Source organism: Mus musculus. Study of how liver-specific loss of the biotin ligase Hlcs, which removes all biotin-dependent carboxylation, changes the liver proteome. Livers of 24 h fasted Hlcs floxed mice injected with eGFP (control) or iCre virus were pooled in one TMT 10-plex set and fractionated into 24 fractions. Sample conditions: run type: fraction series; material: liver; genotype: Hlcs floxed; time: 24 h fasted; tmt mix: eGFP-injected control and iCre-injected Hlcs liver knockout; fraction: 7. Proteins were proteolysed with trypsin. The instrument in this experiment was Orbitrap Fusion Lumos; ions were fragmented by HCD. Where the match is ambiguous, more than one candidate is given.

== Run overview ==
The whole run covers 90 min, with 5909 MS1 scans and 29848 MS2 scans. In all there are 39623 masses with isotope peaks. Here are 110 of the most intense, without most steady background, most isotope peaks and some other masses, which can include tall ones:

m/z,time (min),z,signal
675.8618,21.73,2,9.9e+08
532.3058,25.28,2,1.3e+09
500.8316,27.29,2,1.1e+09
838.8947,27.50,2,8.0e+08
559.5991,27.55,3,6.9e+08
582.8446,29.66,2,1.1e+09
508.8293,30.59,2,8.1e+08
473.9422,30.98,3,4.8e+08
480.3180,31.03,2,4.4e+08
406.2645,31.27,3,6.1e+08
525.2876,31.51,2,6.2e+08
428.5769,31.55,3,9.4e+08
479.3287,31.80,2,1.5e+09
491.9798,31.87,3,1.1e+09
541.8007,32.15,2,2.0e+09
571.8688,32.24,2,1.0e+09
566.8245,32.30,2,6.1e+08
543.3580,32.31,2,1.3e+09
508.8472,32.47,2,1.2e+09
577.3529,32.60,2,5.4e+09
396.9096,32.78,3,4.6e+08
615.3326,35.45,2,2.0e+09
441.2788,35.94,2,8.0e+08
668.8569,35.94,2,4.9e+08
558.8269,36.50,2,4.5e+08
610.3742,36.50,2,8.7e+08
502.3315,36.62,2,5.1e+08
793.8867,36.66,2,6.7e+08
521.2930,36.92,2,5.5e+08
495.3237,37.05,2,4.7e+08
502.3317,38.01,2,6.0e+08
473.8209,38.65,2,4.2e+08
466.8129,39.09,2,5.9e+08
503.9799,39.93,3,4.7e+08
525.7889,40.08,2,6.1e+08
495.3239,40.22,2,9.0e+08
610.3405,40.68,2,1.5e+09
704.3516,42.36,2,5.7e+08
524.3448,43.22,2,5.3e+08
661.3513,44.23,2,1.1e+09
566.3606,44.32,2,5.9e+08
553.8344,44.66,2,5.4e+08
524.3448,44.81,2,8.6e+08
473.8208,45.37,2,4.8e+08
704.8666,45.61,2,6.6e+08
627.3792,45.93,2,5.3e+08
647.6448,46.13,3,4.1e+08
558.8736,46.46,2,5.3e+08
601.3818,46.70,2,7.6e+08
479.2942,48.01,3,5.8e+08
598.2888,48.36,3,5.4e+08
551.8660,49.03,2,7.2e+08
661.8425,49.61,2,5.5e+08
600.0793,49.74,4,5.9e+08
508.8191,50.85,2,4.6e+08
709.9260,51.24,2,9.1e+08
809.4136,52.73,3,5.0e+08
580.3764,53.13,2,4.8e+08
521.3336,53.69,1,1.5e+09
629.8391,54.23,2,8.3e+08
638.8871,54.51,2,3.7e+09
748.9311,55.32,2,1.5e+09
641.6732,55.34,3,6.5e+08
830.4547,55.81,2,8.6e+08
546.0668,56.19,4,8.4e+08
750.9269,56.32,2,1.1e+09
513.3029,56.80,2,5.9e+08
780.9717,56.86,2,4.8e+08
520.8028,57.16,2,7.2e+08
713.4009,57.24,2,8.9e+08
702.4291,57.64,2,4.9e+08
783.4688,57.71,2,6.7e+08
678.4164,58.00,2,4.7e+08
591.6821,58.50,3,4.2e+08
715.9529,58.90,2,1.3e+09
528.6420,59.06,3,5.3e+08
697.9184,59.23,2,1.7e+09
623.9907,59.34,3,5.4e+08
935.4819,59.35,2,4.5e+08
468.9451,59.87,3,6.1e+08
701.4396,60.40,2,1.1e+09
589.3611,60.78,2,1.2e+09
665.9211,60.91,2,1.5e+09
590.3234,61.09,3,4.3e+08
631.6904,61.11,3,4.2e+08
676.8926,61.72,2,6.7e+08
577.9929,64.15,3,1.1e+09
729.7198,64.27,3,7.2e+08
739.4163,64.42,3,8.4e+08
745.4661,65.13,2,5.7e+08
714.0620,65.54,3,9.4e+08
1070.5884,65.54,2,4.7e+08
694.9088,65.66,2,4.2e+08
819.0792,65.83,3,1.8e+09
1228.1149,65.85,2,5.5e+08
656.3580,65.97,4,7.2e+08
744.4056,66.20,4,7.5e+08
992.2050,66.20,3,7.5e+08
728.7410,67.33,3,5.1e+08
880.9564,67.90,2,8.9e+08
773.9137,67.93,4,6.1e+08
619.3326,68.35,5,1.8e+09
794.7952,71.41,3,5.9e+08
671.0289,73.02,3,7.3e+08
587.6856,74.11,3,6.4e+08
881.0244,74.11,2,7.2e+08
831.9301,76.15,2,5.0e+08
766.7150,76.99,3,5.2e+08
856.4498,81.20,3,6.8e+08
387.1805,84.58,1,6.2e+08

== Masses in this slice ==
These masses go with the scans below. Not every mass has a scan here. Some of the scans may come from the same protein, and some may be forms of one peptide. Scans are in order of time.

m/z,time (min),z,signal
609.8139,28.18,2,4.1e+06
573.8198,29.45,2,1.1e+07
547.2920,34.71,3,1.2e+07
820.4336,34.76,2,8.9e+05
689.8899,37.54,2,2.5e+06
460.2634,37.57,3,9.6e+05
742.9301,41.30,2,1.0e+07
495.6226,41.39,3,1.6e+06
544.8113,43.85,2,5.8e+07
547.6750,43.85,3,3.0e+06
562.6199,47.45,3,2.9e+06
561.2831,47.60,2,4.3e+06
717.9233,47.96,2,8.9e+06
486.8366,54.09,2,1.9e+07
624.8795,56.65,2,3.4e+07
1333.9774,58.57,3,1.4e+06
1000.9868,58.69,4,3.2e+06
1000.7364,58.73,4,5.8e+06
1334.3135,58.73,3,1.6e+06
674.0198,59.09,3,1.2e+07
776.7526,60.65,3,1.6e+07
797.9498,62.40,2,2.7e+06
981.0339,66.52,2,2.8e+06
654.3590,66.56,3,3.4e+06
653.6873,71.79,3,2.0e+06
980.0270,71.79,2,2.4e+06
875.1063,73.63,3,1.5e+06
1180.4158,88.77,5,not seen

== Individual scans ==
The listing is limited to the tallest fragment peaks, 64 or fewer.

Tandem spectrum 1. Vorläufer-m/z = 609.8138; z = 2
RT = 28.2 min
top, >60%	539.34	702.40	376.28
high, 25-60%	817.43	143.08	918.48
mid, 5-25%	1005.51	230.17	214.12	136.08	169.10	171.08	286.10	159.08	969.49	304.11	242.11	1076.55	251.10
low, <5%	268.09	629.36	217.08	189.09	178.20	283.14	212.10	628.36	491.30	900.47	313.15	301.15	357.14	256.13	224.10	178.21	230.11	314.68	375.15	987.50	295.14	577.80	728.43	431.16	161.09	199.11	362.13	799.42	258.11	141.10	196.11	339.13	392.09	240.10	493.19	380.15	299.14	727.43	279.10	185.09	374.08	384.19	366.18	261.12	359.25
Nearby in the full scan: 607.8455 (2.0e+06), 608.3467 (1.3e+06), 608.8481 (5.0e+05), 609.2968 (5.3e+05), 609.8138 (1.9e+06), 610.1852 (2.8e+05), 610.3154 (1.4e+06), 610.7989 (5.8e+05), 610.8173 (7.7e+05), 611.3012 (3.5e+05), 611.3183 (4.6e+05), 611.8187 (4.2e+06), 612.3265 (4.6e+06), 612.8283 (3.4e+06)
Peptide: AAASTDYYK[TMT6plex]
Certainty: 99%
Source protein: Pyruvate dehydrogenase E1 component subunit alpha, somatic form, mitochondrial (Pdha1, P35486)
Annotated peaks: 539.34 (y2); 702.40 (y3); 376.28 (y1); 817.43 (y4); 143.08 (b2); 918.48 (y5); 1005.51 (y6); 230.17 (tag ion); 214.12 (b3); 136.08 (immonium Y); 171.08 (int ST-H2O); 286.10 (int STD-H2O); 159.08 (int AS); 304.11 (int STD); 1076.55 (y7); 251.10 (int DY-CO); 217.08 (int TD); 189.09 (int ST); 283.14 (b4-H2O); 212.10 (int AAS-H2O); 900.47 (y5-H2O); 301.15 (b4); 230.11 (int AAS); 375.15 (int ASTD); 987.50 (y6-H2O); 161.09 (int ST-CO); 362.13 (int TDY-H2O); 799.42 (y4-H2O); 196.11 (b3-H2O); 380.15 (int TDY); 279.10 (int DY); 384.19 (b5-H2O); 359.25 (y1-NH3)

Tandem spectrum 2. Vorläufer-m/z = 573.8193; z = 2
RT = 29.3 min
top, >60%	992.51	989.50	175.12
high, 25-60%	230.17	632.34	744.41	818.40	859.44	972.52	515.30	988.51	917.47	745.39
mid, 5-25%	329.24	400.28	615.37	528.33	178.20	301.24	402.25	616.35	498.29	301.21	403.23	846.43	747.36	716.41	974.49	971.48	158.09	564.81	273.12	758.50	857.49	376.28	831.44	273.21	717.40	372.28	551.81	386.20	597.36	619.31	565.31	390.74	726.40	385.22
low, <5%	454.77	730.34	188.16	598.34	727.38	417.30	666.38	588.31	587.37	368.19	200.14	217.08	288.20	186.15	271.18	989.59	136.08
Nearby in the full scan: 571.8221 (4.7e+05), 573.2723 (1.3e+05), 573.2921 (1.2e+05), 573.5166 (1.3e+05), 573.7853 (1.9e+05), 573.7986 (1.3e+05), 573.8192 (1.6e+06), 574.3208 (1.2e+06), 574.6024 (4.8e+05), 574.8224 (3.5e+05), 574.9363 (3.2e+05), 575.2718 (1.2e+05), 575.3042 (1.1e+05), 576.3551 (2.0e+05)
Peptide: [TMT6plex]-VAQSELDR
Certainty: 99%
Source protein: ELMO domain-containing protein 2 (Elmod2, Q8BGF6)
Annotated peaks: 175.12 (y1); 230.17 (tag ion); 744.41 (b5); 818.40 (y7); 972.52 (b7); 329.24 (b1); 400.28 (b2); 615.37 (b4); 528.33 (b3); 301.24 (a1); 403.23 (y3); 747.36 (y6); 716.41 (a5); 158.09 (y1-NH3); 564.81 (parent-H2O^2); 273.12 (y2-NH3); 857.49 (b6); 372.28 (a2); 386.20 (y3-NH3); 597.36 (b4-H2O); 619.31 (y5); 565.31 (parent-NH3^2); 726.40 (b5-H2O); 385.22 (y3-H2O); 730.34 (y6-NH3); 598.34 (b4-NH3); 727.38 (b5-NH3); 587.37 (a4)

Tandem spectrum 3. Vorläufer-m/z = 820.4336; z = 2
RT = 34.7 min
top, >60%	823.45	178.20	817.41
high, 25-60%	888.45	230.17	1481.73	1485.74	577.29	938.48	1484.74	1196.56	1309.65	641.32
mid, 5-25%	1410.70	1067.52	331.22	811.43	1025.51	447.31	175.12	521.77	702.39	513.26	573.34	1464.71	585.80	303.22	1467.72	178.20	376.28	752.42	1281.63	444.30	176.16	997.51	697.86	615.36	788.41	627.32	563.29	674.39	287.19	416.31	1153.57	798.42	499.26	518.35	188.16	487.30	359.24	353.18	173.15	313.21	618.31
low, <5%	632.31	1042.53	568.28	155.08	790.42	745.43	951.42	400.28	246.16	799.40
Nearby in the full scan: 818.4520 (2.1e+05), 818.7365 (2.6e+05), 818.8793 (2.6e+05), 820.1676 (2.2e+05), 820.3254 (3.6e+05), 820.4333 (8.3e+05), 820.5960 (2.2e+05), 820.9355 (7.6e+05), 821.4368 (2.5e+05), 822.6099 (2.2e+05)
Peptide: [TMT6plex]-TLEEDAHQQIAR
Certainty: 99%
Source protein: Phenazine biosynthesis-like domain-containing protein 1 (Pbld1, Q9DCG6)
Annotated peaks: 823.45 (y7); 817.41 (b5); 888.45 (b6); 230.17 (tag ion); 577.29 (b8^2); 938.48 (y8); 1196.56 (y10); 1309.65 (y11); 641.32 (b9^2); 1067.52 (y9); 331.22 (b1); 811.43 (parent-H2O^2); 1025.51 (b7); 175.12 (y1); 702.39 (b4); 513.26 (b7^2); 573.34 (b3); 303.22 (a1); 752.42 (y6); 1281.63 (b9); 444.30 (b2); 997.51 (a7); 697.86 (b10^2); 615.36 (y5); 674.39 (a4); 416.31 (a2); 1153.57 (b8); 487.30 (y4); 359.24 (y3); 632.31 (b9-H2O^2); 568.28 (b8-H2O^2); 246.16 (y2); 799.40 (b5-H2O)

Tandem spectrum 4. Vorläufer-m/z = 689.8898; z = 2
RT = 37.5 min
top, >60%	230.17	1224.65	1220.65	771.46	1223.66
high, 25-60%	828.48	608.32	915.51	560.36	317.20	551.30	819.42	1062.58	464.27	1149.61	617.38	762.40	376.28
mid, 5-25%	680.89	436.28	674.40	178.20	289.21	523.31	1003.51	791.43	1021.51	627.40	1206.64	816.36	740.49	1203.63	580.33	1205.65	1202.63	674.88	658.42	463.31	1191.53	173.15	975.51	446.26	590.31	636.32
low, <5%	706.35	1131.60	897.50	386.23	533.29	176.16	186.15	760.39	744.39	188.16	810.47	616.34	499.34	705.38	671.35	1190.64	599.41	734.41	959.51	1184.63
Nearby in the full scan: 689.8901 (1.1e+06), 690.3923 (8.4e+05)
Peptide: [TMT6plex]-SFSGPGGPSK[TMT6plex]
Certainty: 99%
Source protein: Tether containing UBX domain for GLUT4 (Aspscr1, Q8VBT9)
Annotated peaks: 230.17 (tag ion); 771.46 (y6); 828.48 (y7); 608.32 (b4); 915.51 (y8); 560.36 (y3); 317.20 (b1); 551.30 (b3); 819.42 (b7); 1062.58 (y9); 464.27 (b2); 617.38 (y4); 762.40 (b6); 376.28 (y1); 680.89 (parent-H2O^2); 436.28 (a2); 674.40 (y5); 289.21 (a1); 523.31 (a3); 1003.51 (b9); 791.43 (a7); 580.33 (a4); 463.31 (y2); 975.51 (a9); 446.26 (b2-H2O); 590.31 (b4-H2O); 897.50 (y8-H2O); 386.23 (y6^2); 533.29 (b3-H2O); 744.39 (b6-H2O); 810.47 (y7-H2O); 705.38 (b5); 734.41 (a6)

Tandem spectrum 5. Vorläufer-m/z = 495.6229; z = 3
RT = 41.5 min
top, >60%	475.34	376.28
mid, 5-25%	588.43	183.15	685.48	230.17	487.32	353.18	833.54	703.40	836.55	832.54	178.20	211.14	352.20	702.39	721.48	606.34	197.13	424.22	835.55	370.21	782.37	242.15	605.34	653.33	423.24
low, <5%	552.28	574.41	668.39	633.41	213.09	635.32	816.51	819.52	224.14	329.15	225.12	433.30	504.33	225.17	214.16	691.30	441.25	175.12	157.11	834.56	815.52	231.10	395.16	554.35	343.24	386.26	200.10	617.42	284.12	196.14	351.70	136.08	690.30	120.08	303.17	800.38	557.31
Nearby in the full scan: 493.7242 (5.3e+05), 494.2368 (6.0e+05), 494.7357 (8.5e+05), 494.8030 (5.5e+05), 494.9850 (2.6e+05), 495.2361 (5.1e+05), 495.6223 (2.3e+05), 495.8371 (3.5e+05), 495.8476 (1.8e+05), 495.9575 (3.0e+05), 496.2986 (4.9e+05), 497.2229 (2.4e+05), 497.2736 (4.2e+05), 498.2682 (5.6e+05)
Peptide: QLQAETEPIVK[TMT6plex]
Certainty: 99%
Source protein: Eukaryotic translation initiation factor 3 subunit E (Eif3e, P60229)
Annotated peaks: 475.34 (y2); 376.28 (y1); 588.43 (y3); 183.15 (int PI-CO); 685.48 (y4); 230.17 (tag ion); 353.18 (b3-NH3); 211.14 (int PI); 352.20 (b3-H2O); 424.22 (b4-NH3); 370.21 (b3); 782.37 (b7-H2O); 242.15 (b2); 653.33 (b6-H2O); 423.24 (b4-H2O); 552.28 (b5-H2O); 213.09 (int ET-H2O); 224.14 (b2-H2O); 329.15 (int QAE); 225.12 (b2-NH3); 214.16 (a2); 441.25 (b4); 231.10 (int ET); 343.24 (y4^2); 200.10 (int QA); 800.38 (b7)

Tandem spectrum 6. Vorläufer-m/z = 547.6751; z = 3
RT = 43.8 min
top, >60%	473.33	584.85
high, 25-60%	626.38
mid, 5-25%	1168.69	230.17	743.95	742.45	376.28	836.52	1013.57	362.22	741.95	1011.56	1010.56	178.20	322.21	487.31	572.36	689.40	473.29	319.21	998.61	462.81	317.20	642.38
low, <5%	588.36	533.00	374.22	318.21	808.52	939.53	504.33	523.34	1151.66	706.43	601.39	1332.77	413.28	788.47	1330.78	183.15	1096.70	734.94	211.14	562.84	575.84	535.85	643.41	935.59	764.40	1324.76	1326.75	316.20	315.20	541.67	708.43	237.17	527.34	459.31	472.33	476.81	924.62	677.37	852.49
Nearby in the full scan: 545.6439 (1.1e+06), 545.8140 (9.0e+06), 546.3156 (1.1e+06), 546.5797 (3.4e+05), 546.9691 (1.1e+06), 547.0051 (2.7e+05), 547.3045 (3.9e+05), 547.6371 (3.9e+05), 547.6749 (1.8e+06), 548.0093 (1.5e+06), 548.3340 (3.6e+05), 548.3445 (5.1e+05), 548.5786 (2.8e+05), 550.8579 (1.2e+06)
Peptide: [TMT6plex]-SGIRPLVTDPK[TMT6plex]
Certainty: 99%
Source protein: Glycerol-3-phosphate dehydrogenase, mitochondrial (Gpd2, Q64521)
Annotated peaks: 473.33 (y2); 584.85 (b9^2); 626.38 (b4-NH3); 1168.69 (b9); 230.17 (tag ion); 376.28 (y1); 836.52 (b6-NH3); 362.22 (b5-NH3^2); 322.21 (b4^2); 487.31 (b3); 689.40 (y4); 998.61 (y7); 317.20 (b1); 588.36 (y3); 374.22 (b2); 1151.66 (b9-NH3); 788.47 (y5); 183.15 (int PL-CO); 211.14 (int PL); 575.84 (b9-H2O^2); 643.41 (b4); 935.59 (b7-NH3); 541.67 (parent-H2O^3); 237.17 (y2^2); 527.34 (b8^2); 459.31 (a3); 476.81 (b7^2)

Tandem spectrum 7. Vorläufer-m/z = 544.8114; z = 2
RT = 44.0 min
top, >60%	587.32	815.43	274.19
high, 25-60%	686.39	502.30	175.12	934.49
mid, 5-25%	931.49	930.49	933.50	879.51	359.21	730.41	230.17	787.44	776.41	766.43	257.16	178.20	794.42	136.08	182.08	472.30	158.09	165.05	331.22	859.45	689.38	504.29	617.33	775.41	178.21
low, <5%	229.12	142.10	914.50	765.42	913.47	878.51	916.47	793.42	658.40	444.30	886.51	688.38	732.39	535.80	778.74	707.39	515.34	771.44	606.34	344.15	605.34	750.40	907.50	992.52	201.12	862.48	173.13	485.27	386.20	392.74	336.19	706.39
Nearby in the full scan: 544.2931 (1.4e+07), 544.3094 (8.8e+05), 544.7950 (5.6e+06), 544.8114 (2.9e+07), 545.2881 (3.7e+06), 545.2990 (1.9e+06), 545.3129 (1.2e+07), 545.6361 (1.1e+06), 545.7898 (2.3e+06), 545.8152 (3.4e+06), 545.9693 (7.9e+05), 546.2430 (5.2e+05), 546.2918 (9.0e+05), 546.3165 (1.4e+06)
Peptide: [TMT6plex]-EIDVEVR
Certainty: 99%
Source protein: Pyruvate dehydrogenase E1 component subunit alpha, somatic form, mitochondrial (Pdha1, P35486)
Annotated peaks: 587.32 (b3); 815.43 (b5); 274.19 (y2); 686.39 (b4); 502.30 (y4); 175.12 (y1); 359.21 (b1); 730.41 (y6); 230.17 (tag ion); 787.44 (a5); 257.16 (y2-NH3); 472.30 (b2); 158.09 (y1-NH3); 331.22 (a1); 617.33 (y5); 229.12 (int ID); 914.50 (b6); 658.40 (a4); 444.30 (a2); 886.51 (a6); 535.80 (parent-H2O^2); 344.15 (int DVE); 201.12 (int ID-CO); 485.27 (y4-NH3); 386.20 (y3-NH3)

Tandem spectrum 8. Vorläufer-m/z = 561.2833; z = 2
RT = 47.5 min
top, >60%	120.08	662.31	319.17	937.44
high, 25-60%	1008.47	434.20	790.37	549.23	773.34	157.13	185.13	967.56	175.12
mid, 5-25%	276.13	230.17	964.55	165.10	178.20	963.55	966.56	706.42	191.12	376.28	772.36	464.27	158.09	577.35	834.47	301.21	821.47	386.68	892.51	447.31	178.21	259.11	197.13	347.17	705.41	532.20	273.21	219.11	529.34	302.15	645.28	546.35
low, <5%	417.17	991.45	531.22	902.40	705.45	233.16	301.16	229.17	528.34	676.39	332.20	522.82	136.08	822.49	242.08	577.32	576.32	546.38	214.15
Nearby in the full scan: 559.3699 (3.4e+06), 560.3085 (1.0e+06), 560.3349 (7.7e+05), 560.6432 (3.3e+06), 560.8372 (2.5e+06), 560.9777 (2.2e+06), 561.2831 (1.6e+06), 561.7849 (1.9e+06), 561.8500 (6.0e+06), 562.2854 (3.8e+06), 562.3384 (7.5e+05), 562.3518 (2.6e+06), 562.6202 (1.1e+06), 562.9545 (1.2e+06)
Peptide: IAFQLDDGSR
Certainty: 99%
Source protein: Tether containing UBX domain for GLUT4 (Aspscr1, Q8VBT9)
Annotated peaks: 120.08 (immonium F); 662.31 (y6); 319.17 (y3); 937.44 (y8); 1008.47 (y9); 434.20 (y4); 790.37 (y7); 549.23 (y5); 773.34 (y7-NH3); 157.13 (a2); 185.13 (b2); 175.12 (y1); 276.13 (int FQ); 191.12 (int AF-CO); 772.36 (y7-H2O); 158.09 (y1-NH3); 386.68 (y7-H2O^2); 347.17 (int AFQ); 532.20 (y5-NH3); 219.11 (int AF); 302.15 (y3-NH3); 645.28 (y6-NH3); 417.17 (y4-NH3); 991.45 (y9-NH3); 531.22 (y5-H2O); 301.16 (y3-H2O); 332.20 (b3)

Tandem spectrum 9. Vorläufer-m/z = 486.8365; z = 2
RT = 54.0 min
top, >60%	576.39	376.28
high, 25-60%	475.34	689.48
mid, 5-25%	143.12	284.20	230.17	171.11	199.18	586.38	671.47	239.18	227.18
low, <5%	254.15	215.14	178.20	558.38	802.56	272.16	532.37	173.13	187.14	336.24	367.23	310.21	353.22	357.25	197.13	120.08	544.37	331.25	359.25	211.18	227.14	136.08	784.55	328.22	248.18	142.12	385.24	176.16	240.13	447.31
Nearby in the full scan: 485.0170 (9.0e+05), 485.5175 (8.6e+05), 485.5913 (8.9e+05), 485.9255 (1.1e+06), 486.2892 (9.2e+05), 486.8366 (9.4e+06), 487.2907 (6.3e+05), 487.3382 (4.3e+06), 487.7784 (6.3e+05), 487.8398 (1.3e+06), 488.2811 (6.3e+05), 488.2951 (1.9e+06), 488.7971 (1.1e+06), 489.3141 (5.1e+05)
Peptide: GLILTVK[TMT6plex]
Certainty: 98%
Source protein: Phenazine biosynthesis-like domain-containing protein 1 (Pbld1, Q9DCG6) (or a close relative)
Annotated peaks: 576.39 (y3); 376.28 (y1); 475.34 (y2); 689.48 (y4); 143.12 (a2); 284.20 (b3); 230.17 (tag ion); 171.11 (b2); 199.18 (int LI-CO); 671.47 (y4-H2O); 227.18 (int LI); 215.14 (int LT); 558.38 (y3-H2O); 802.56 (y5); 187.14 (int LT-CO); 336.24 (y4-H2O^2); 310.21 (int ILT-H2O); 197.13 (int LT-H2O); 359.25 (y1-NH3); 784.55 (y5-H2O); 328.22 (int ILT)

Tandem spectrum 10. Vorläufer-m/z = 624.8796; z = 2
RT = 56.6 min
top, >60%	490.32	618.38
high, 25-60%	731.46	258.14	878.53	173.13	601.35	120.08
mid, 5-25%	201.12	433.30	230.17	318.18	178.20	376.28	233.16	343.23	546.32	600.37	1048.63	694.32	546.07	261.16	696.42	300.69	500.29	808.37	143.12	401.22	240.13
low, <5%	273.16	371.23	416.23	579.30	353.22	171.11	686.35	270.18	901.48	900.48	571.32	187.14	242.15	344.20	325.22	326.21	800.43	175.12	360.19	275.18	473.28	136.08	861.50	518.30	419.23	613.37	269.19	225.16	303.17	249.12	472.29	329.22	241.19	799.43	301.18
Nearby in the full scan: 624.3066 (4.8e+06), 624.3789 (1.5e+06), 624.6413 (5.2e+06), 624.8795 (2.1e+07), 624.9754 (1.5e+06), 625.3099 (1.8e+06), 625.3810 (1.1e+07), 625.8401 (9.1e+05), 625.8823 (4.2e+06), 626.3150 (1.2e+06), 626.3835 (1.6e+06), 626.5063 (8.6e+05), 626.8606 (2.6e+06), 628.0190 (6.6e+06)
Peptide: TVGLFLQGGK[TMT6plex]
Certainty: 99%
Source protein: Glycerol-3-phosphate dehydrogenase, mitochondrial (Gpd2, Q64521)
Annotated peaks: 490.32 (y3); 618.38 (y4); 731.46 (y5); 258.14 (b3); 878.53 (y6); 173.13 (a2); 601.35 (y4-NH3); 120.08 (immonium F); 201.12 (b2); 433.30 (y2); 230.17 (tag ion); 318.18 (int GLF); 376.28 (y1); 233.16 (int LF-CO); 343.23 (a4); 600.37 (y4-H2O); 1048.63 (y8); 261.16 (int LF); 500.29 (b5-H2O); 143.12 (int GL-CO); 240.13 (b3-H2O); 371.23 (b4); 353.22 (b4-H2O); 171.11 (int GL); 270.18 (int VGL); 242.15 (int LQ); 861.50 (y6-NH3); 518.30 (b5); 613.37 (b6-H2O); 799.43 (b8-NH3)

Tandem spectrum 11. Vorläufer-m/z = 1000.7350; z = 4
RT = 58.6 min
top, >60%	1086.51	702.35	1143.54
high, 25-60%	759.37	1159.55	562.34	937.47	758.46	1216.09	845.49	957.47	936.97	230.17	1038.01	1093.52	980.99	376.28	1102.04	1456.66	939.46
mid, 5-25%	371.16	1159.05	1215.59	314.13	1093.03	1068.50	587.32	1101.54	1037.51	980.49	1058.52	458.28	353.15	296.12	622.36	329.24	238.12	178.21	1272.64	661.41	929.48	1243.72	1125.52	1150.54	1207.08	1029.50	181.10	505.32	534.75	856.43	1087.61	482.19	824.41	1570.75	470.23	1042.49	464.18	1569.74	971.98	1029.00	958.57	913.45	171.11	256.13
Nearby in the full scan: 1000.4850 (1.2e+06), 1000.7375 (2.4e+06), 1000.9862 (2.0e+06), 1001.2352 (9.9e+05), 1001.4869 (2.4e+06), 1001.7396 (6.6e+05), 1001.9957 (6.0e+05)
Peptide: [TMT6plex]-VEEDGPTEGPTDILDQNSPQC[Carbamidomethyl]EDREISPVGEK[TMT6plex] via the M+1 peak
Certainty: 99%
Source protein: Leucine-rich repeat flightless-interacting protein 1 (Lrrfip1, Q3UZ39)
Annotated peaks: 1086.51 (b8); 702.35 (b4); 1143.54 (b9); 759.37 (b5); 1159.55 (y18^2+i); 562.34 (y3); 937.47 (y14^2+i); 758.46 (y5); 1216.09 (y19^2+i); 845.49 (y6); 957.47 (b7); 936.97 (y14^2); 230.17 (tag ion); 1038.01 (y16^2+i); 1093.52 (y17-NH3^2+i); 980.99 (y15^2+i); 376.28 (y1); 1102.04 (y17^2+i); 1456.66 (b12); 939.46 (b7-H2O); 371.16 (int DGPT); 1159.05 (y18^2); 1215.59 (y19^2); 314.13 (int PTD); 1093.03 (y17-NH3^2); 1068.50 (b8-H2O); 587.32 (b3); 1101.54 (y17^2); 1037.51 (y16^2); 980.49 (y15^2); 1058.52 (a8); 458.28 (b2); 296.12 (int PTD-H2O); 622.36 (y9^2); 329.24 (b1); 238.12 (int GPT-H2O); 661.41 (y4); 929.48 (a7); 1243.72 (y9); 1125.52 (b9-H2O); 1150.54 (y18-NH3^2); 1207.08 (y19-NH3^2); 1029.50 (y16-NH3^2+i); 505.32 (y2); 856.43 (b6); 1087.61 (y8); 824.41 (y12^2); 1570.75 (b13+i); 1569.74 (b13); 971.98 (y15-NH3^2); 1029.00 (y16-NH3^2); 958.57 (y7); 256.13 (int GPT)

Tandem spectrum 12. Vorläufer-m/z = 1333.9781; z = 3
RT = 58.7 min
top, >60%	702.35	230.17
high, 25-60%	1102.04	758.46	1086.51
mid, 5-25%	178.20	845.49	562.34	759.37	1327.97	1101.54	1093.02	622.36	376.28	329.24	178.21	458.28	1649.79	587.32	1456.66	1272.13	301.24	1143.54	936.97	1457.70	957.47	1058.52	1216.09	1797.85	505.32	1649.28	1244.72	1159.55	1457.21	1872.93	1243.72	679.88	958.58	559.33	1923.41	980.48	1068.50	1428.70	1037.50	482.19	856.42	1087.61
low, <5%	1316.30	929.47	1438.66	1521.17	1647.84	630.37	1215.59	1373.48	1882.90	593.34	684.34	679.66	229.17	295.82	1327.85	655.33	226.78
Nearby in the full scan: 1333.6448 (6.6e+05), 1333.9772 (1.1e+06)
Peptide: [TMT6plex]-VEEDGPTEGPTDILDQNSPQC[Carbamidomethyl]EDREISPVGEK[TMT6plex] via the M+1 peak
Certainty: 99%
Source protein: Leucine-rich repeat flightless-interacting protein 1 (Lrrfip1, Q3UZ39)
Annotated peaks: 702.35 (b4); 230.17 (tag ion); 1102.04 (y17^2+i); 758.46 (y5); 1086.51 (b8); 845.49 (y6); 562.34 (y3); 759.37 (b5); 1327.97 (parent-NH3^3); 1101.54 (y17^2); 1093.02 (y17-NH3^2); 622.36 (y9^2); 376.28 (y1); 329.24 (b1); 458.28 (b2); 1649.79 (y28^2+i); 587.32 (b3); 1456.66 (b12); 1272.13 (y20^2); 301.24 (a1); 1143.54 (b9); 936.97 (y14^2); 957.47 (b7); 1058.52 (a8); 1216.09 (y19^2+i); 1797.85 (b15); 505.32 (y2); 1649.28 (y28^2); 1244.72 (y9+i); 1457.21 (y24^2); 1872.93 (y14); 1243.72 (y9); 679.88 (y10^2); 958.58 (y7); 559.33 (a3); 980.48 (y15^2); 1068.50 (b8-H2O); 1428.70 (y23^2); 1037.50 (y16^2); 856.42 (b6); 929.47 (a7); 1438.66 (b12-H2O); 1521.17 (b25^2); 1215.59 (y19^2); 684.34 (b4-H2O); 655.33 (int PTDILD)

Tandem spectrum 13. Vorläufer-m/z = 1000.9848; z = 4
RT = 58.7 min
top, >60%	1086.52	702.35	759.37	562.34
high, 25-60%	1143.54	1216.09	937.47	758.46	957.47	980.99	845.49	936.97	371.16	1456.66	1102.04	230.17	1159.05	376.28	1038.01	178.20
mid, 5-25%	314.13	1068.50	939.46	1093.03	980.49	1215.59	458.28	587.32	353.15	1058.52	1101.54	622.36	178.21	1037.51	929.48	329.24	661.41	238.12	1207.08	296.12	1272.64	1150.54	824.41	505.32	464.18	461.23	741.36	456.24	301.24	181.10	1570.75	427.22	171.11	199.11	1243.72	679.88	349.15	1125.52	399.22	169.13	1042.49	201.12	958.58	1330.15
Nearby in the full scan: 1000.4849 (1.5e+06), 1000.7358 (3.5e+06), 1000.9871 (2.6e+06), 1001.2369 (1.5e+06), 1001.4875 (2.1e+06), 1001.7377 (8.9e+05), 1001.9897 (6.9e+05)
Peptide: [TMT6plex]-VEEDGPTEGPTDILDQNSPQC[Carbamidomethyl]EDREISPVGEK[TMT6plex] via the M+2 peak
Certainty: 98%
Source protein: Leucine-rich repeat flightless-interacting protein 1 (Lrrfip1, Q3UZ39)
Annotated peaks: 1086.52 (b8); 702.35 (b4); 759.37 (b5); 562.34 (y3); 1143.54 (b9); 1216.09 (y19^2+i); 937.47 (y14^2+i); 758.46 (y5); 957.47 (b7); 980.99 (y15^2+i); 845.49 (y6); 936.97 (y14^2); 371.16 (int DGPT); 1456.66 (b12); 1102.04 (y17^2+i); 230.17 (tag ion); 1159.05 (y18^2); 376.28 (y1); 1038.01 (y16^2+i); 314.13 (int PTD); 1068.50 (b8-H2O); 939.46 (b7-H2O); 1093.03 (y17-NH3^2); 980.49 (y15^2); 1215.59 (y19^2); 458.28 (b2); 587.32 (b3); 1058.52 (a8); 1101.54 (y17^2); 622.36 (y9^2); 1037.51 (y16^2); 929.48 (a7); 329.24 (b1); 661.41 (y4); 1207.08 (y19-NH3^2); 296.12 (int PTD-H2O); 1150.54 (y18-NH3^2); 824.41 (y12^2); 505.32 (y2); 741.36 (b5-H2O); 301.24 (a1); 181.10 (int PT-H2O); 427.22 (int PTDI); 171.11 (int PT-CO); 199.11 (int PT); 1243.72 (y9); 679.88 (y10^2); 1125.52 (b9-H2O); 201.12 (int IS); 958.58 (y7)

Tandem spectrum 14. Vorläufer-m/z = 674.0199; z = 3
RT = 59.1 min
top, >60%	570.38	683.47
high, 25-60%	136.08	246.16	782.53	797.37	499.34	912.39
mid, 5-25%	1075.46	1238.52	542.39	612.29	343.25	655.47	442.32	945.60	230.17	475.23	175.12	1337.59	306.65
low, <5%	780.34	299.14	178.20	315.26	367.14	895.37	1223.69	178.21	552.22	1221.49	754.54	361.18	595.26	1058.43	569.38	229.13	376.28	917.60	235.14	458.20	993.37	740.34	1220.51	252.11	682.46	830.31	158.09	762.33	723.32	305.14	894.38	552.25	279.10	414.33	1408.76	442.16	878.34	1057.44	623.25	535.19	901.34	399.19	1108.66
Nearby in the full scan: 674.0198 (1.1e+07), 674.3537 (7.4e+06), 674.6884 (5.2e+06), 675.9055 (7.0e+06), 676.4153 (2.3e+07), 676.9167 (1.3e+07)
Peptide: [TMT6plex]-LVGAIVYYDGQHNDAR
Certainty: 99%
Source protein: Glycerol-3-phosphate dehydrogenase, mitochondrial (Gpd2, Q64521)
Annotated peaks: 570.38 (b4); 683.47 (b5); 136.08 (immonium Y); 246.16 (y2); 782.53 (b6); 797.37 (y7); 499.34 (b3); 912.39 (y8); 1075.46 (y9); 1238.52 (y10); 542.39 (a4); 612.29 (y5); 343.25 (b1); 655.47 (a5); 442.32 (b2); 945.60 (b7); 230.17 (tag ion); 475.23 (y4); 175.12 (y1); 1337.59 (y11); 306.65 (y5^2); 780.34 (y7-NH3); 315.26 (a1); 367.14 (int HND); 895.37 (y8-NH3); 1223.69 (b9); 1221.49 (y10-NH3); 754.54 (a6); 361.18 (y3); 595.26 (y5-NH3); 1058.43 (y9-NH3); 229.13 (y2-NH3); 917.60 (a7); 458.20 (y4-NH3); 740.34 (y6); 1220.51 (y10-H2O); 252.11 (int HN); 158.09 (y1-NH3); 723.32 (y6-NH3); 894.38 (y8-H2O); 279.10 (int YD); 414.33 (a2); 1408.76 (b11); 442.16 (int YYD); 1057.44 (y9-H2O); 399.19 (y7^2); 1108.66 (b8)

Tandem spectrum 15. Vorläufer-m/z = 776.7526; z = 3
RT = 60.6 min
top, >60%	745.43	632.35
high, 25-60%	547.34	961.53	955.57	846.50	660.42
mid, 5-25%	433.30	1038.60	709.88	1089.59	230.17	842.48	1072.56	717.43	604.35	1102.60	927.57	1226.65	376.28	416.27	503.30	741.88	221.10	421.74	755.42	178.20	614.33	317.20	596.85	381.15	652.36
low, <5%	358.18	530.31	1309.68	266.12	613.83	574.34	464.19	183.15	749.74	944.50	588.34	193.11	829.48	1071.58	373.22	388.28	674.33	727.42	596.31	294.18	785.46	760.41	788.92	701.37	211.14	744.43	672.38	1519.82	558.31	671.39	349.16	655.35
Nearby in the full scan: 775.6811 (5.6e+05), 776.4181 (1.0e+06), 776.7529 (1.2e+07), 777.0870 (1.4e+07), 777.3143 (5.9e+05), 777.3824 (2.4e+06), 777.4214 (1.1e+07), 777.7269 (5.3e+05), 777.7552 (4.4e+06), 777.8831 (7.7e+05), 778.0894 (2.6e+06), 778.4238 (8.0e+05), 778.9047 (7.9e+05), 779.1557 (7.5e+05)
Peptide: [TMT6plex]-SVSELPIM[Oxidation]HQDWLNGK[TMT6plex]
Certainty: 99%
Source protein: Ig gamma-1 chain C region, membrane-bound form (Ighg1, P01869)
Annotated peaks: 745.43 (b5); 632.35 (b4); 547.34 (y3); 961.53 (y6); 955.57 (b7); 846.50 (y5); 660.42 (y4); 433.30 (y2); 1038.60 (b8-CH4SO); 1089.59 (y7); 230.17 (tag ion); 842.48 (b6); 1072.56 (y7-NH3); 717.43 (a5); 604.35 (a4); 1102.60 (b8); 927.57 (a7); 1226.65 (y8); 376.28 (y1); 416.27 (b2); 503.30 (b3); 741.88 (b11^2); 755.42 (parent-CH4SO^3); 614.33 (b4-H2O); 317.20 (b1); 381.15 (int HQD); 358.18 (int PIM[Oxidation]); 530.31 (y3-NH3); 1309.68 (y9-CH4SO); 266.12 (int HQ); 613.83 (y8^2); 183.15 (int LP-CO); 944.50 (y6-NH3); 829.48 (y5-NH3); 1071.58 (y7-H2O); 388.28 (a2); 727.42 (b5-H2O); 211.14 (int LP); 1519.82 (y11-CH4SO)

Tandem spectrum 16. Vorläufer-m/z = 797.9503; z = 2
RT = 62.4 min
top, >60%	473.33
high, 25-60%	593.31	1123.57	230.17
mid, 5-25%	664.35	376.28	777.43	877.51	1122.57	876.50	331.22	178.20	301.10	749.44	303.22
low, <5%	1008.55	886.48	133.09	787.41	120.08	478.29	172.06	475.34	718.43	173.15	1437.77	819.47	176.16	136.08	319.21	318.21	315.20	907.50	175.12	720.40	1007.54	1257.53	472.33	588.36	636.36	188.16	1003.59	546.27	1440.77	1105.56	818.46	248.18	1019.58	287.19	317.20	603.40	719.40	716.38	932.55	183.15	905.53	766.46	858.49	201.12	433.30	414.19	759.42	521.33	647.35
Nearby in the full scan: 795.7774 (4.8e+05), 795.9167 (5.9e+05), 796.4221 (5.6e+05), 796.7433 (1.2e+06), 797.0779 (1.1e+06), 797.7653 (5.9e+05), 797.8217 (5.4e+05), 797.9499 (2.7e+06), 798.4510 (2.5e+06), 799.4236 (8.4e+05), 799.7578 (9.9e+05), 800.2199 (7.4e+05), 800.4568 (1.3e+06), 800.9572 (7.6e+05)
Peptide: [TMT6plex]-TFDAIVMDPK[TMT6plex]
Certainty: 99%
Source protein: Protein disulfide-isomerase A4 (Pdia4, P08003)
Annotated peaks: 473.33 (y2); 593.31 (b3); 230.17 (tag ion); 664.35 (b4); 376.28 (y1); 777.43 (b5); 1122.57 (b8); 876.50 (b6); 331.22 (b1); 749.44 (a5); 303.22 (a1); 120.08 (immonium F); 478.29 (b2); 1007.54 (b7); 588.36 (y3); 636.36 (a4); 818.46 (y5); 719.40 (y4); 858.49 (b6-H2O); 759.42 (b5-H2O)

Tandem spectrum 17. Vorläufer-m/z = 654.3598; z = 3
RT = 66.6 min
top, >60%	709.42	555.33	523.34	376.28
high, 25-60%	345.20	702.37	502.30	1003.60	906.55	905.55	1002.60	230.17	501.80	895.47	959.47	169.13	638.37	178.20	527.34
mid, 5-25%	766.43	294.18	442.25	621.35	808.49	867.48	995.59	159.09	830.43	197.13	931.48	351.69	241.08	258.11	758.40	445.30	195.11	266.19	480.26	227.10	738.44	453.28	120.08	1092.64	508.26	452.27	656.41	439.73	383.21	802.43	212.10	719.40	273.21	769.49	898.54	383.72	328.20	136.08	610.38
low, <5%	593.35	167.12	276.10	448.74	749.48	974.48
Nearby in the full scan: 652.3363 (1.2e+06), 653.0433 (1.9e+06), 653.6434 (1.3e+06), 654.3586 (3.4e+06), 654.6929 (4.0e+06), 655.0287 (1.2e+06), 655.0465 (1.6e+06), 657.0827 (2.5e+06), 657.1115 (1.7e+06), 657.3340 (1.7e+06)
Peptide: [TMT6plex]-DPLM[Oxidation]QEPPVWFK[TMT6plex]
Certainty: 99%
Source protein: Sigma intracellular receptor 2 (Tmem97, Q8VD00)
Annotated peaks: 709.42 (y3); 555.33 (b3); 523.34 (y2); 376.28 (y1); 345.20 (b1); 702.37 (b4); 1003.60 (y6+i); 906.55 (y5+i); 905.55 (y5); 1002.60 (y6); 230.17 (tag ion); 501.80 (y6^2); 895.47 (b6-CH4SO); 959.47 (b6); 169.13 (int PV-CO); 638.37 (b4-CH4SO); 527.34 (a3); 766.43 (b5-CH4SO); 294.18 (int PPV); 442.25 (b2); 621.35 (y8-H2O^2); 808.49 (y4); 159.09 (immonium W); 830.43 (b5); 197.13 (int PV); 931.48 (a6); 258.11 (int QE); 195.11 (int PP); 480.26 (int PPVW); 227.10 (int EP); 453.28 (y5^2); 120.08 (immonium F); 383.21 (int PVW); 802.43 (a5); 167.12 (int PP-CO); 276.10 (int M[Oxidation]Q)

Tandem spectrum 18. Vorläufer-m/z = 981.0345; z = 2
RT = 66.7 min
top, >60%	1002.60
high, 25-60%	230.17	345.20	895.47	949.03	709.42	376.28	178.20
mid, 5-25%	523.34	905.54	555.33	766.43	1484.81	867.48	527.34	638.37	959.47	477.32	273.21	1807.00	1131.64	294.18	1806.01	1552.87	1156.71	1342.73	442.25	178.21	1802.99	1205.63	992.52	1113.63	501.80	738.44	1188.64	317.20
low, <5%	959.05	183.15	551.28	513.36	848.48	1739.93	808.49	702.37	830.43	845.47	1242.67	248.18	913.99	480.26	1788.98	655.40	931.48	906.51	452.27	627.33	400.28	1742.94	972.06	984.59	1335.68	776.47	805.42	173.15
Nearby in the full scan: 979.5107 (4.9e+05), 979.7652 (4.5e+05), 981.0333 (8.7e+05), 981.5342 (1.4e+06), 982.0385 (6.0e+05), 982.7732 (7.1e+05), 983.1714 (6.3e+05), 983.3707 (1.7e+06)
Same neutral mass as scan 17, in a different charge state and at about the same time. The peaks in common include scan 17's b6, y1, y2, y3, y4, y5, y6 and y6^2.
Peptide: [TMT6plex]-DPLM[Oxidation]QEPPVWFK[TMT6plex]
Certainty: 99%
Source protein: Sigma intracellular receptor 2 (Tmem97, Q8VD00)
Annotated peaks: 1002.60 (y6); 230.17 (tag ion); 345.20 (b1); 895.47 (b6-CH4SO); 949.03 (parent-CH4SO^2); 709.42 (y3); 376.28 (y1); 523.34 (y2); 905.54 (y5); 555.33 (b3); 766.43 (b5-CH4SO); 527.34 (a3); 638.37 (b4-CH4SO); 959.47 (b6); 1131.64 (y7); 294.18 (int PPV); 1552.87 (y11-CH4SO); 1342.73 (y9-CH4SO); 442.25 (b2); 992.52 (b7-CH4SO); 1113.63 (y7-H2O); 501.80 (y6^2); 1188.64 (b9-CH4SO); 317.20 (a1); 808.49 (y4); 702.37 (b4); 830.43 (b5); 1242.67 (y8-NH3); 480.26 (int PPVW); 931.48 (a6); 627.33 (int PPVWF)

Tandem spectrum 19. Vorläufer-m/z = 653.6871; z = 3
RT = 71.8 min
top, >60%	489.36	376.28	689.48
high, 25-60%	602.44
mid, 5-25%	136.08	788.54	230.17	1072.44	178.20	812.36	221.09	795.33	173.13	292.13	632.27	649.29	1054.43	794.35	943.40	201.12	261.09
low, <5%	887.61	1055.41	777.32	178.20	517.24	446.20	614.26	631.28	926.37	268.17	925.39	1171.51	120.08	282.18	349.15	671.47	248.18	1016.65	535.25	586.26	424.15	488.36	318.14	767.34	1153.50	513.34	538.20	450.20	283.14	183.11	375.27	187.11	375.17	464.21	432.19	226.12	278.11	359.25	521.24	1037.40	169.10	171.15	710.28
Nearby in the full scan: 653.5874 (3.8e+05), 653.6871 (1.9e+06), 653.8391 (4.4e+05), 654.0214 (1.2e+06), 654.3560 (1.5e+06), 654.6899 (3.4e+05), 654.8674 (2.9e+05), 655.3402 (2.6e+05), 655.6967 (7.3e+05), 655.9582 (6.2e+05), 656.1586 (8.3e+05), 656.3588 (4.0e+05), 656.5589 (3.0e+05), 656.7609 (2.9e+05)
Peptide: YGAATANYMEVVSLLK[TMT6plex]
Certainty: 99%
Source protein: Glycerol-3-phosphate dehydrogenase, mitochondrial (Gpd2, Q64521)
Annotated peaks: 489.36 (y2); 376.28 (y1); 689.48 (y4); 602.44 (y3); 136.08 (immonium Y); 788.54 (y5); 230.17 (tag ion); 1072.44 (b10); 812.36 (b8); 221.09 (b2); 795.33 (b8-NH3); 173.13 (int SL-CO); 292.13 (b3); 632.27 (b7-NH3); 649.29 (b7); 1054.43 (b10-H2O); 794.35 (b8-H2O); 943.40 (b9); 201.12 (int SL); 261.09 (int ME); 887.61 (y6); 1055.41 (b10-NH3); 517.24 (b6-H2O); 446.20 (b5-H2O); 631.28 (b7-H2O); 926.37 (b9-NH3); 925.39 (b9-H2O); 1171.51 (b11); 349.15 (int ANY); 671.47 (y4-H2O); 1016.65 (y7); 535.25 (b6); 424.15 (int YME); 1153.50 (b11-H2O); 538.20 (int NYME); 450.20 (int TANY); 183.11 (int SL-H2O); 187.11 (int VS); 464.21 (b5); 278.11 (int NY); 359.25 (y1-NH3); 169.10 (int VS-H2O)

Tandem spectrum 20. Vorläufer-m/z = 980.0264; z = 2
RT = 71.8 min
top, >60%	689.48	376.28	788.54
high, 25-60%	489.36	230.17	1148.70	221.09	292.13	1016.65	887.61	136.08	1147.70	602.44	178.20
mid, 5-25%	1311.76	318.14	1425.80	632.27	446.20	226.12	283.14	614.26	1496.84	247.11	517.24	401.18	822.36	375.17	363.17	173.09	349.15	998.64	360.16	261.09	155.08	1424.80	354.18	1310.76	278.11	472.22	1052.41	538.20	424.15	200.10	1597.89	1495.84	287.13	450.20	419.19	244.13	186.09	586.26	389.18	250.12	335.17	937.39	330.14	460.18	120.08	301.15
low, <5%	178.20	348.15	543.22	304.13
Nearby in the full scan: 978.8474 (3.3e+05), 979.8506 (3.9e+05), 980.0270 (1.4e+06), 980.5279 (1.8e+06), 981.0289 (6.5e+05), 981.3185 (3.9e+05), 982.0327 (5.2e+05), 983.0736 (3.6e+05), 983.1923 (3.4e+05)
The same neutral mass as scan 19, at another charge and at about the same time. Shared peaks include scan 19's b3, y1, y2, y3, y4, y5, y6 and y7.
Peptide: YGAATANYMEVVSLLK[TMT6plex]
Certainty: 99%
Source protein: Glycerol-3-phosphate dehydrogenase, mitochondrial (Gpd2, Q64521)
Annotated peaks: 689.48 (y4); 376.28 (y1); 788.54 (y5); 489.36 (y2); 230.17 (tag ion); 1148.70 (y8+i); 221.09 (b2); 292.13 (b3); 1016.65 (y7); 887.61 (y6); 136.08 (immonium Y); 1147.70 (y8); 602.44 (y3); 632.27 (b7-NH3); 446.20 (b5-H2O); 226.12 (int AAT-H2O); 1496.84 (y11+i); 517.24 (b6-H2O); 363.17 (b4); 173.09 (int AT); 349.15 (int ANY); 998.64 (y7-H2O); 360.16 (int MEV); 261.09 (int ME); 155.08 (int AT-H2O); 1424.80 (y10); 1310.76 (y9); 278.11 (int NY); 538.20 (int NYME); 424.15 (int YME); 200.10 (int GAA); 1495.84 (y11); 287.13 (int TAN); 450.20 (int TANY); 244.13 (int AAT); 186.09 (int AN); 250.12 (int NY-CO); 335.17 (a4); 301.15 (int GAAT)

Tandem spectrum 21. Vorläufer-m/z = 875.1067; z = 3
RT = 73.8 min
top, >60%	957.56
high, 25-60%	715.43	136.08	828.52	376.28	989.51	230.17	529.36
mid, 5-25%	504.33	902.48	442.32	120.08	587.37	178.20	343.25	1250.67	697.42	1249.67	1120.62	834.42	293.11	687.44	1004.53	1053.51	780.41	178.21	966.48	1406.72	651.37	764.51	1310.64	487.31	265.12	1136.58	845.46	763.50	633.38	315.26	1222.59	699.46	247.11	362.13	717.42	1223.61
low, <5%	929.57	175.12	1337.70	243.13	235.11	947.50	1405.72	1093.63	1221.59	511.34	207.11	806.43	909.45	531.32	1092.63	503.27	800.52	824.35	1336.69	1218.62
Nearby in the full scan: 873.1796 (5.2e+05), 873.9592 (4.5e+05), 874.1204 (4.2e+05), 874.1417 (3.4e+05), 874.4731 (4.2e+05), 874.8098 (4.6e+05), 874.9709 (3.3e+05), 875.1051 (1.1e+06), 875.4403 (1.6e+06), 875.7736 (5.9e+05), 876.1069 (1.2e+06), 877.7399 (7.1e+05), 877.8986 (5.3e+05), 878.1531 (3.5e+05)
Peptide: [TMT6plex]-IVSWLEYESSFSGEEM[Oxidation]QK[TMT6plex]
Certainty: 99%
Source protein: Peptidyl-prolyl cis-trans isomerase FKBP4 (Fkbp4, P30416)
Annotated peaks: 957.56 (b6); 715.43 (b4); 136.08 (immonium Y); 828.52 (b5); 376.28 (y1); 989.51 (y7-CH4SO); 230.17 (tag ion); 529.36 (b3); 504.33 (y2); 902.48 (y6-CH4SO); 442.32 (b2); 120.08 (immonium F); 587.37 (y3-CH4SO); 343.25 (b1); 1250.67 (b8+i); 697.42 (b4-H2O); 1249.67 (b8); 1120.62 (b7); 293.11 (int EY); 687.44 (a4); 1053.51 (y7); 780.41 (y4); 966.48 (y6); 1406.72 (b10-H2O+i); 651.37 (y3); 1310.64 (y10-CH4SO); 487.31 (y2-NH3); 265.12 (int EY-CO); 1136.58 (y8-CH4SO); 845.46 (y5-CH4SO); 315.26 (a1); 1223.61 (y9-CH4SO); 929.57 (a6); 1337.70 (b9+i); 243.13 (int LE); 235.11 (int SF); 1405.72 (b10-H2O); 1093.63 (a7+i); 511.34 (b3-H2O); 207.11 (int SF-CO); 909.45 (y5); 1092.63 (a7); 800.52 (a5); 1336.69 (b9)

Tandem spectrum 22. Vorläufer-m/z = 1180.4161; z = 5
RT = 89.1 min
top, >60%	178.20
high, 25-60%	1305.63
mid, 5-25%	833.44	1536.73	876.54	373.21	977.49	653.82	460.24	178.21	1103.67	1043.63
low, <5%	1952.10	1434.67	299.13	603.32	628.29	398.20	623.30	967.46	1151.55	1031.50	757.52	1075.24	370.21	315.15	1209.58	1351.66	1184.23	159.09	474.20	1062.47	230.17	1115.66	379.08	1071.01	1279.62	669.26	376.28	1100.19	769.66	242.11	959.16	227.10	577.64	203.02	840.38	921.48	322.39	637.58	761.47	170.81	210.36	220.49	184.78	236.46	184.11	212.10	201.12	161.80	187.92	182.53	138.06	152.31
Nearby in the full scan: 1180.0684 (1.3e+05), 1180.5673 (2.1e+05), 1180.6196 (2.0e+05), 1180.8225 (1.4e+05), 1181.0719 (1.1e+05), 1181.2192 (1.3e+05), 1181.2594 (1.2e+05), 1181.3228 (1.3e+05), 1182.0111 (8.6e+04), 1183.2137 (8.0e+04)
Peptide: no reliable match

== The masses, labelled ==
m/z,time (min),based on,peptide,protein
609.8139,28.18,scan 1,AAASTDYYK[TMT6plex],Pdha1
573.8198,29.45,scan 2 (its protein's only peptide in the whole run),[TMT6plex]-VAQSELDR,Elmod2 (rests on one peptide)
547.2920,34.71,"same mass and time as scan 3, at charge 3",[TMT6plex]-TLEEDAHQQIAR,Pbld1
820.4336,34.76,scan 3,[TMT6plex]-TLEEDAHQQIAR,Pbld1
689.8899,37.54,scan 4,[TMT6plex]-SFSGPGGPSK[TMT6plex],Aspscr1
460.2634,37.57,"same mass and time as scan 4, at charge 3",[TMT6plex]-SFSGPGGPSK[TMT6plex],Aspscr1
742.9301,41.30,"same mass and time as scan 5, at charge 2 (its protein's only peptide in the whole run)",QLQAETEPIVK[TMT6plex],Eif3e (rests on one peptide)
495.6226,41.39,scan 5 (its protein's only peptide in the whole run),QLQAETEPIVK[TMT6plex],Eif3e (rests on one peptide)
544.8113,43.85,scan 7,[TMT6plex]-EIDVEVR,Pdha1
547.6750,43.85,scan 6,[TMT6plex]-SGIRPLVTDPK[TMT6plex],Gpd2
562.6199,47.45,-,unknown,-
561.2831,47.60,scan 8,IAFQLDDGSR,Aspscr1
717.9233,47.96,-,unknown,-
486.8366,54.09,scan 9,GLILTVK[TMT6plex],Pbld1 (or a close relative)
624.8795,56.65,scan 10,TVGLFLQGGK[TMT6plex],Gpd2
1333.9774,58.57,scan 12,[TMT6plex]-VEEDGPTEGPTDILDQNSPQC[Carbamidomethyl]EDREISPVGEK[TMT6plex] via the M+1 peak,Lrrfip1
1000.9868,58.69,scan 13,[TMT6plex]-VEEDGPTEGPTDILDQNSPQC[Carbamidomethyl]EDREISPVGEK[TMT6plex] via the M+2 peak,Lrrfip1
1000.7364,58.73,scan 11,[TMT6plex]-VEEDGPTEGPTDILDQNSPQC[Carbamidomethyl]EDREISPVGEK[TMT6plex] via the M+1 peak,Lrrfip1
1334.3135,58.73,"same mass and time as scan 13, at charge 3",[TMT6plex]-VEEDGPTEGPTDILDQNSPQC[Carbamidomethyl]EDREISPVGEK[TMT6plex] via the M+2 peak,Lrrfip1
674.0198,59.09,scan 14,[TMT6plex]-LVGAIVYYDGQHNDAR,Gpd2
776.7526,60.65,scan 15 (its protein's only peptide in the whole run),[TMT6plex]-SVSELPIM[Oxidation]HQDWLNGK[TMT6plex],Ighg1 (rests on one peptide)
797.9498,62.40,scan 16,[TMT6plex]-TFDAIVMDPK[TMT6plex],Pdia4
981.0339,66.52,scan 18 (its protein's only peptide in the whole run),[TMT6plex]-DPLM[Oxidation]QEPPVWFK[TMT6plex],Tmem97 (rests on one peptide)
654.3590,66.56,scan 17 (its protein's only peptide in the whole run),[TMT6plex]-DPLM[Oxidation]QEPPVWFK[TMT6plex],Tmem97 (rests on one peptide)
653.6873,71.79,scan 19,YGAATANYMEVVSLLK[TMT6plex],Gpd2
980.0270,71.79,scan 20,YGAATANYMEVVSLLK[TMT6plex],Gpd2
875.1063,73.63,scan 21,[TMT6plex]-IVSWLEYESSFSGEEM[Oxidation]QK[TMT6plex],Fkbp4
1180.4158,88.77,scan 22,unknown,-

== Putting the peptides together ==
- Scans 1 and 7: 2 peptides of Pyruvate dehydrogenase E1 component subunit alpha, somatic form, mitochondrial (Pdha1, P35486). These scans cover residues 236-244 and 337-343 of its 390 residues.
- Scans 3 and 9: 2 peptides of Phenazine biosynthesis-like domain-containing protein 1 (Pbld1, Q9DCG6). These scans cover residues 29-40 and 195-201 of its 288 residues. 1 of the peptides could also come from a close relative.
- Scans 4 and 8: 2 peptides of Tether containing UBX domain for GLUT4 (Aspscr1, Q8VBT9). These scans cover residues 94-103 and 287-296 of its 550 residues.
- Scans 6, 10, 14, 19 and 20: 4 peptides of Glycerol-3-phosphate dehydrogenase, mitochondrial (Gpd2, Q64521). These scans cover residues 212-227, 239-254, 399-409 and 464-473 of its 727 residues.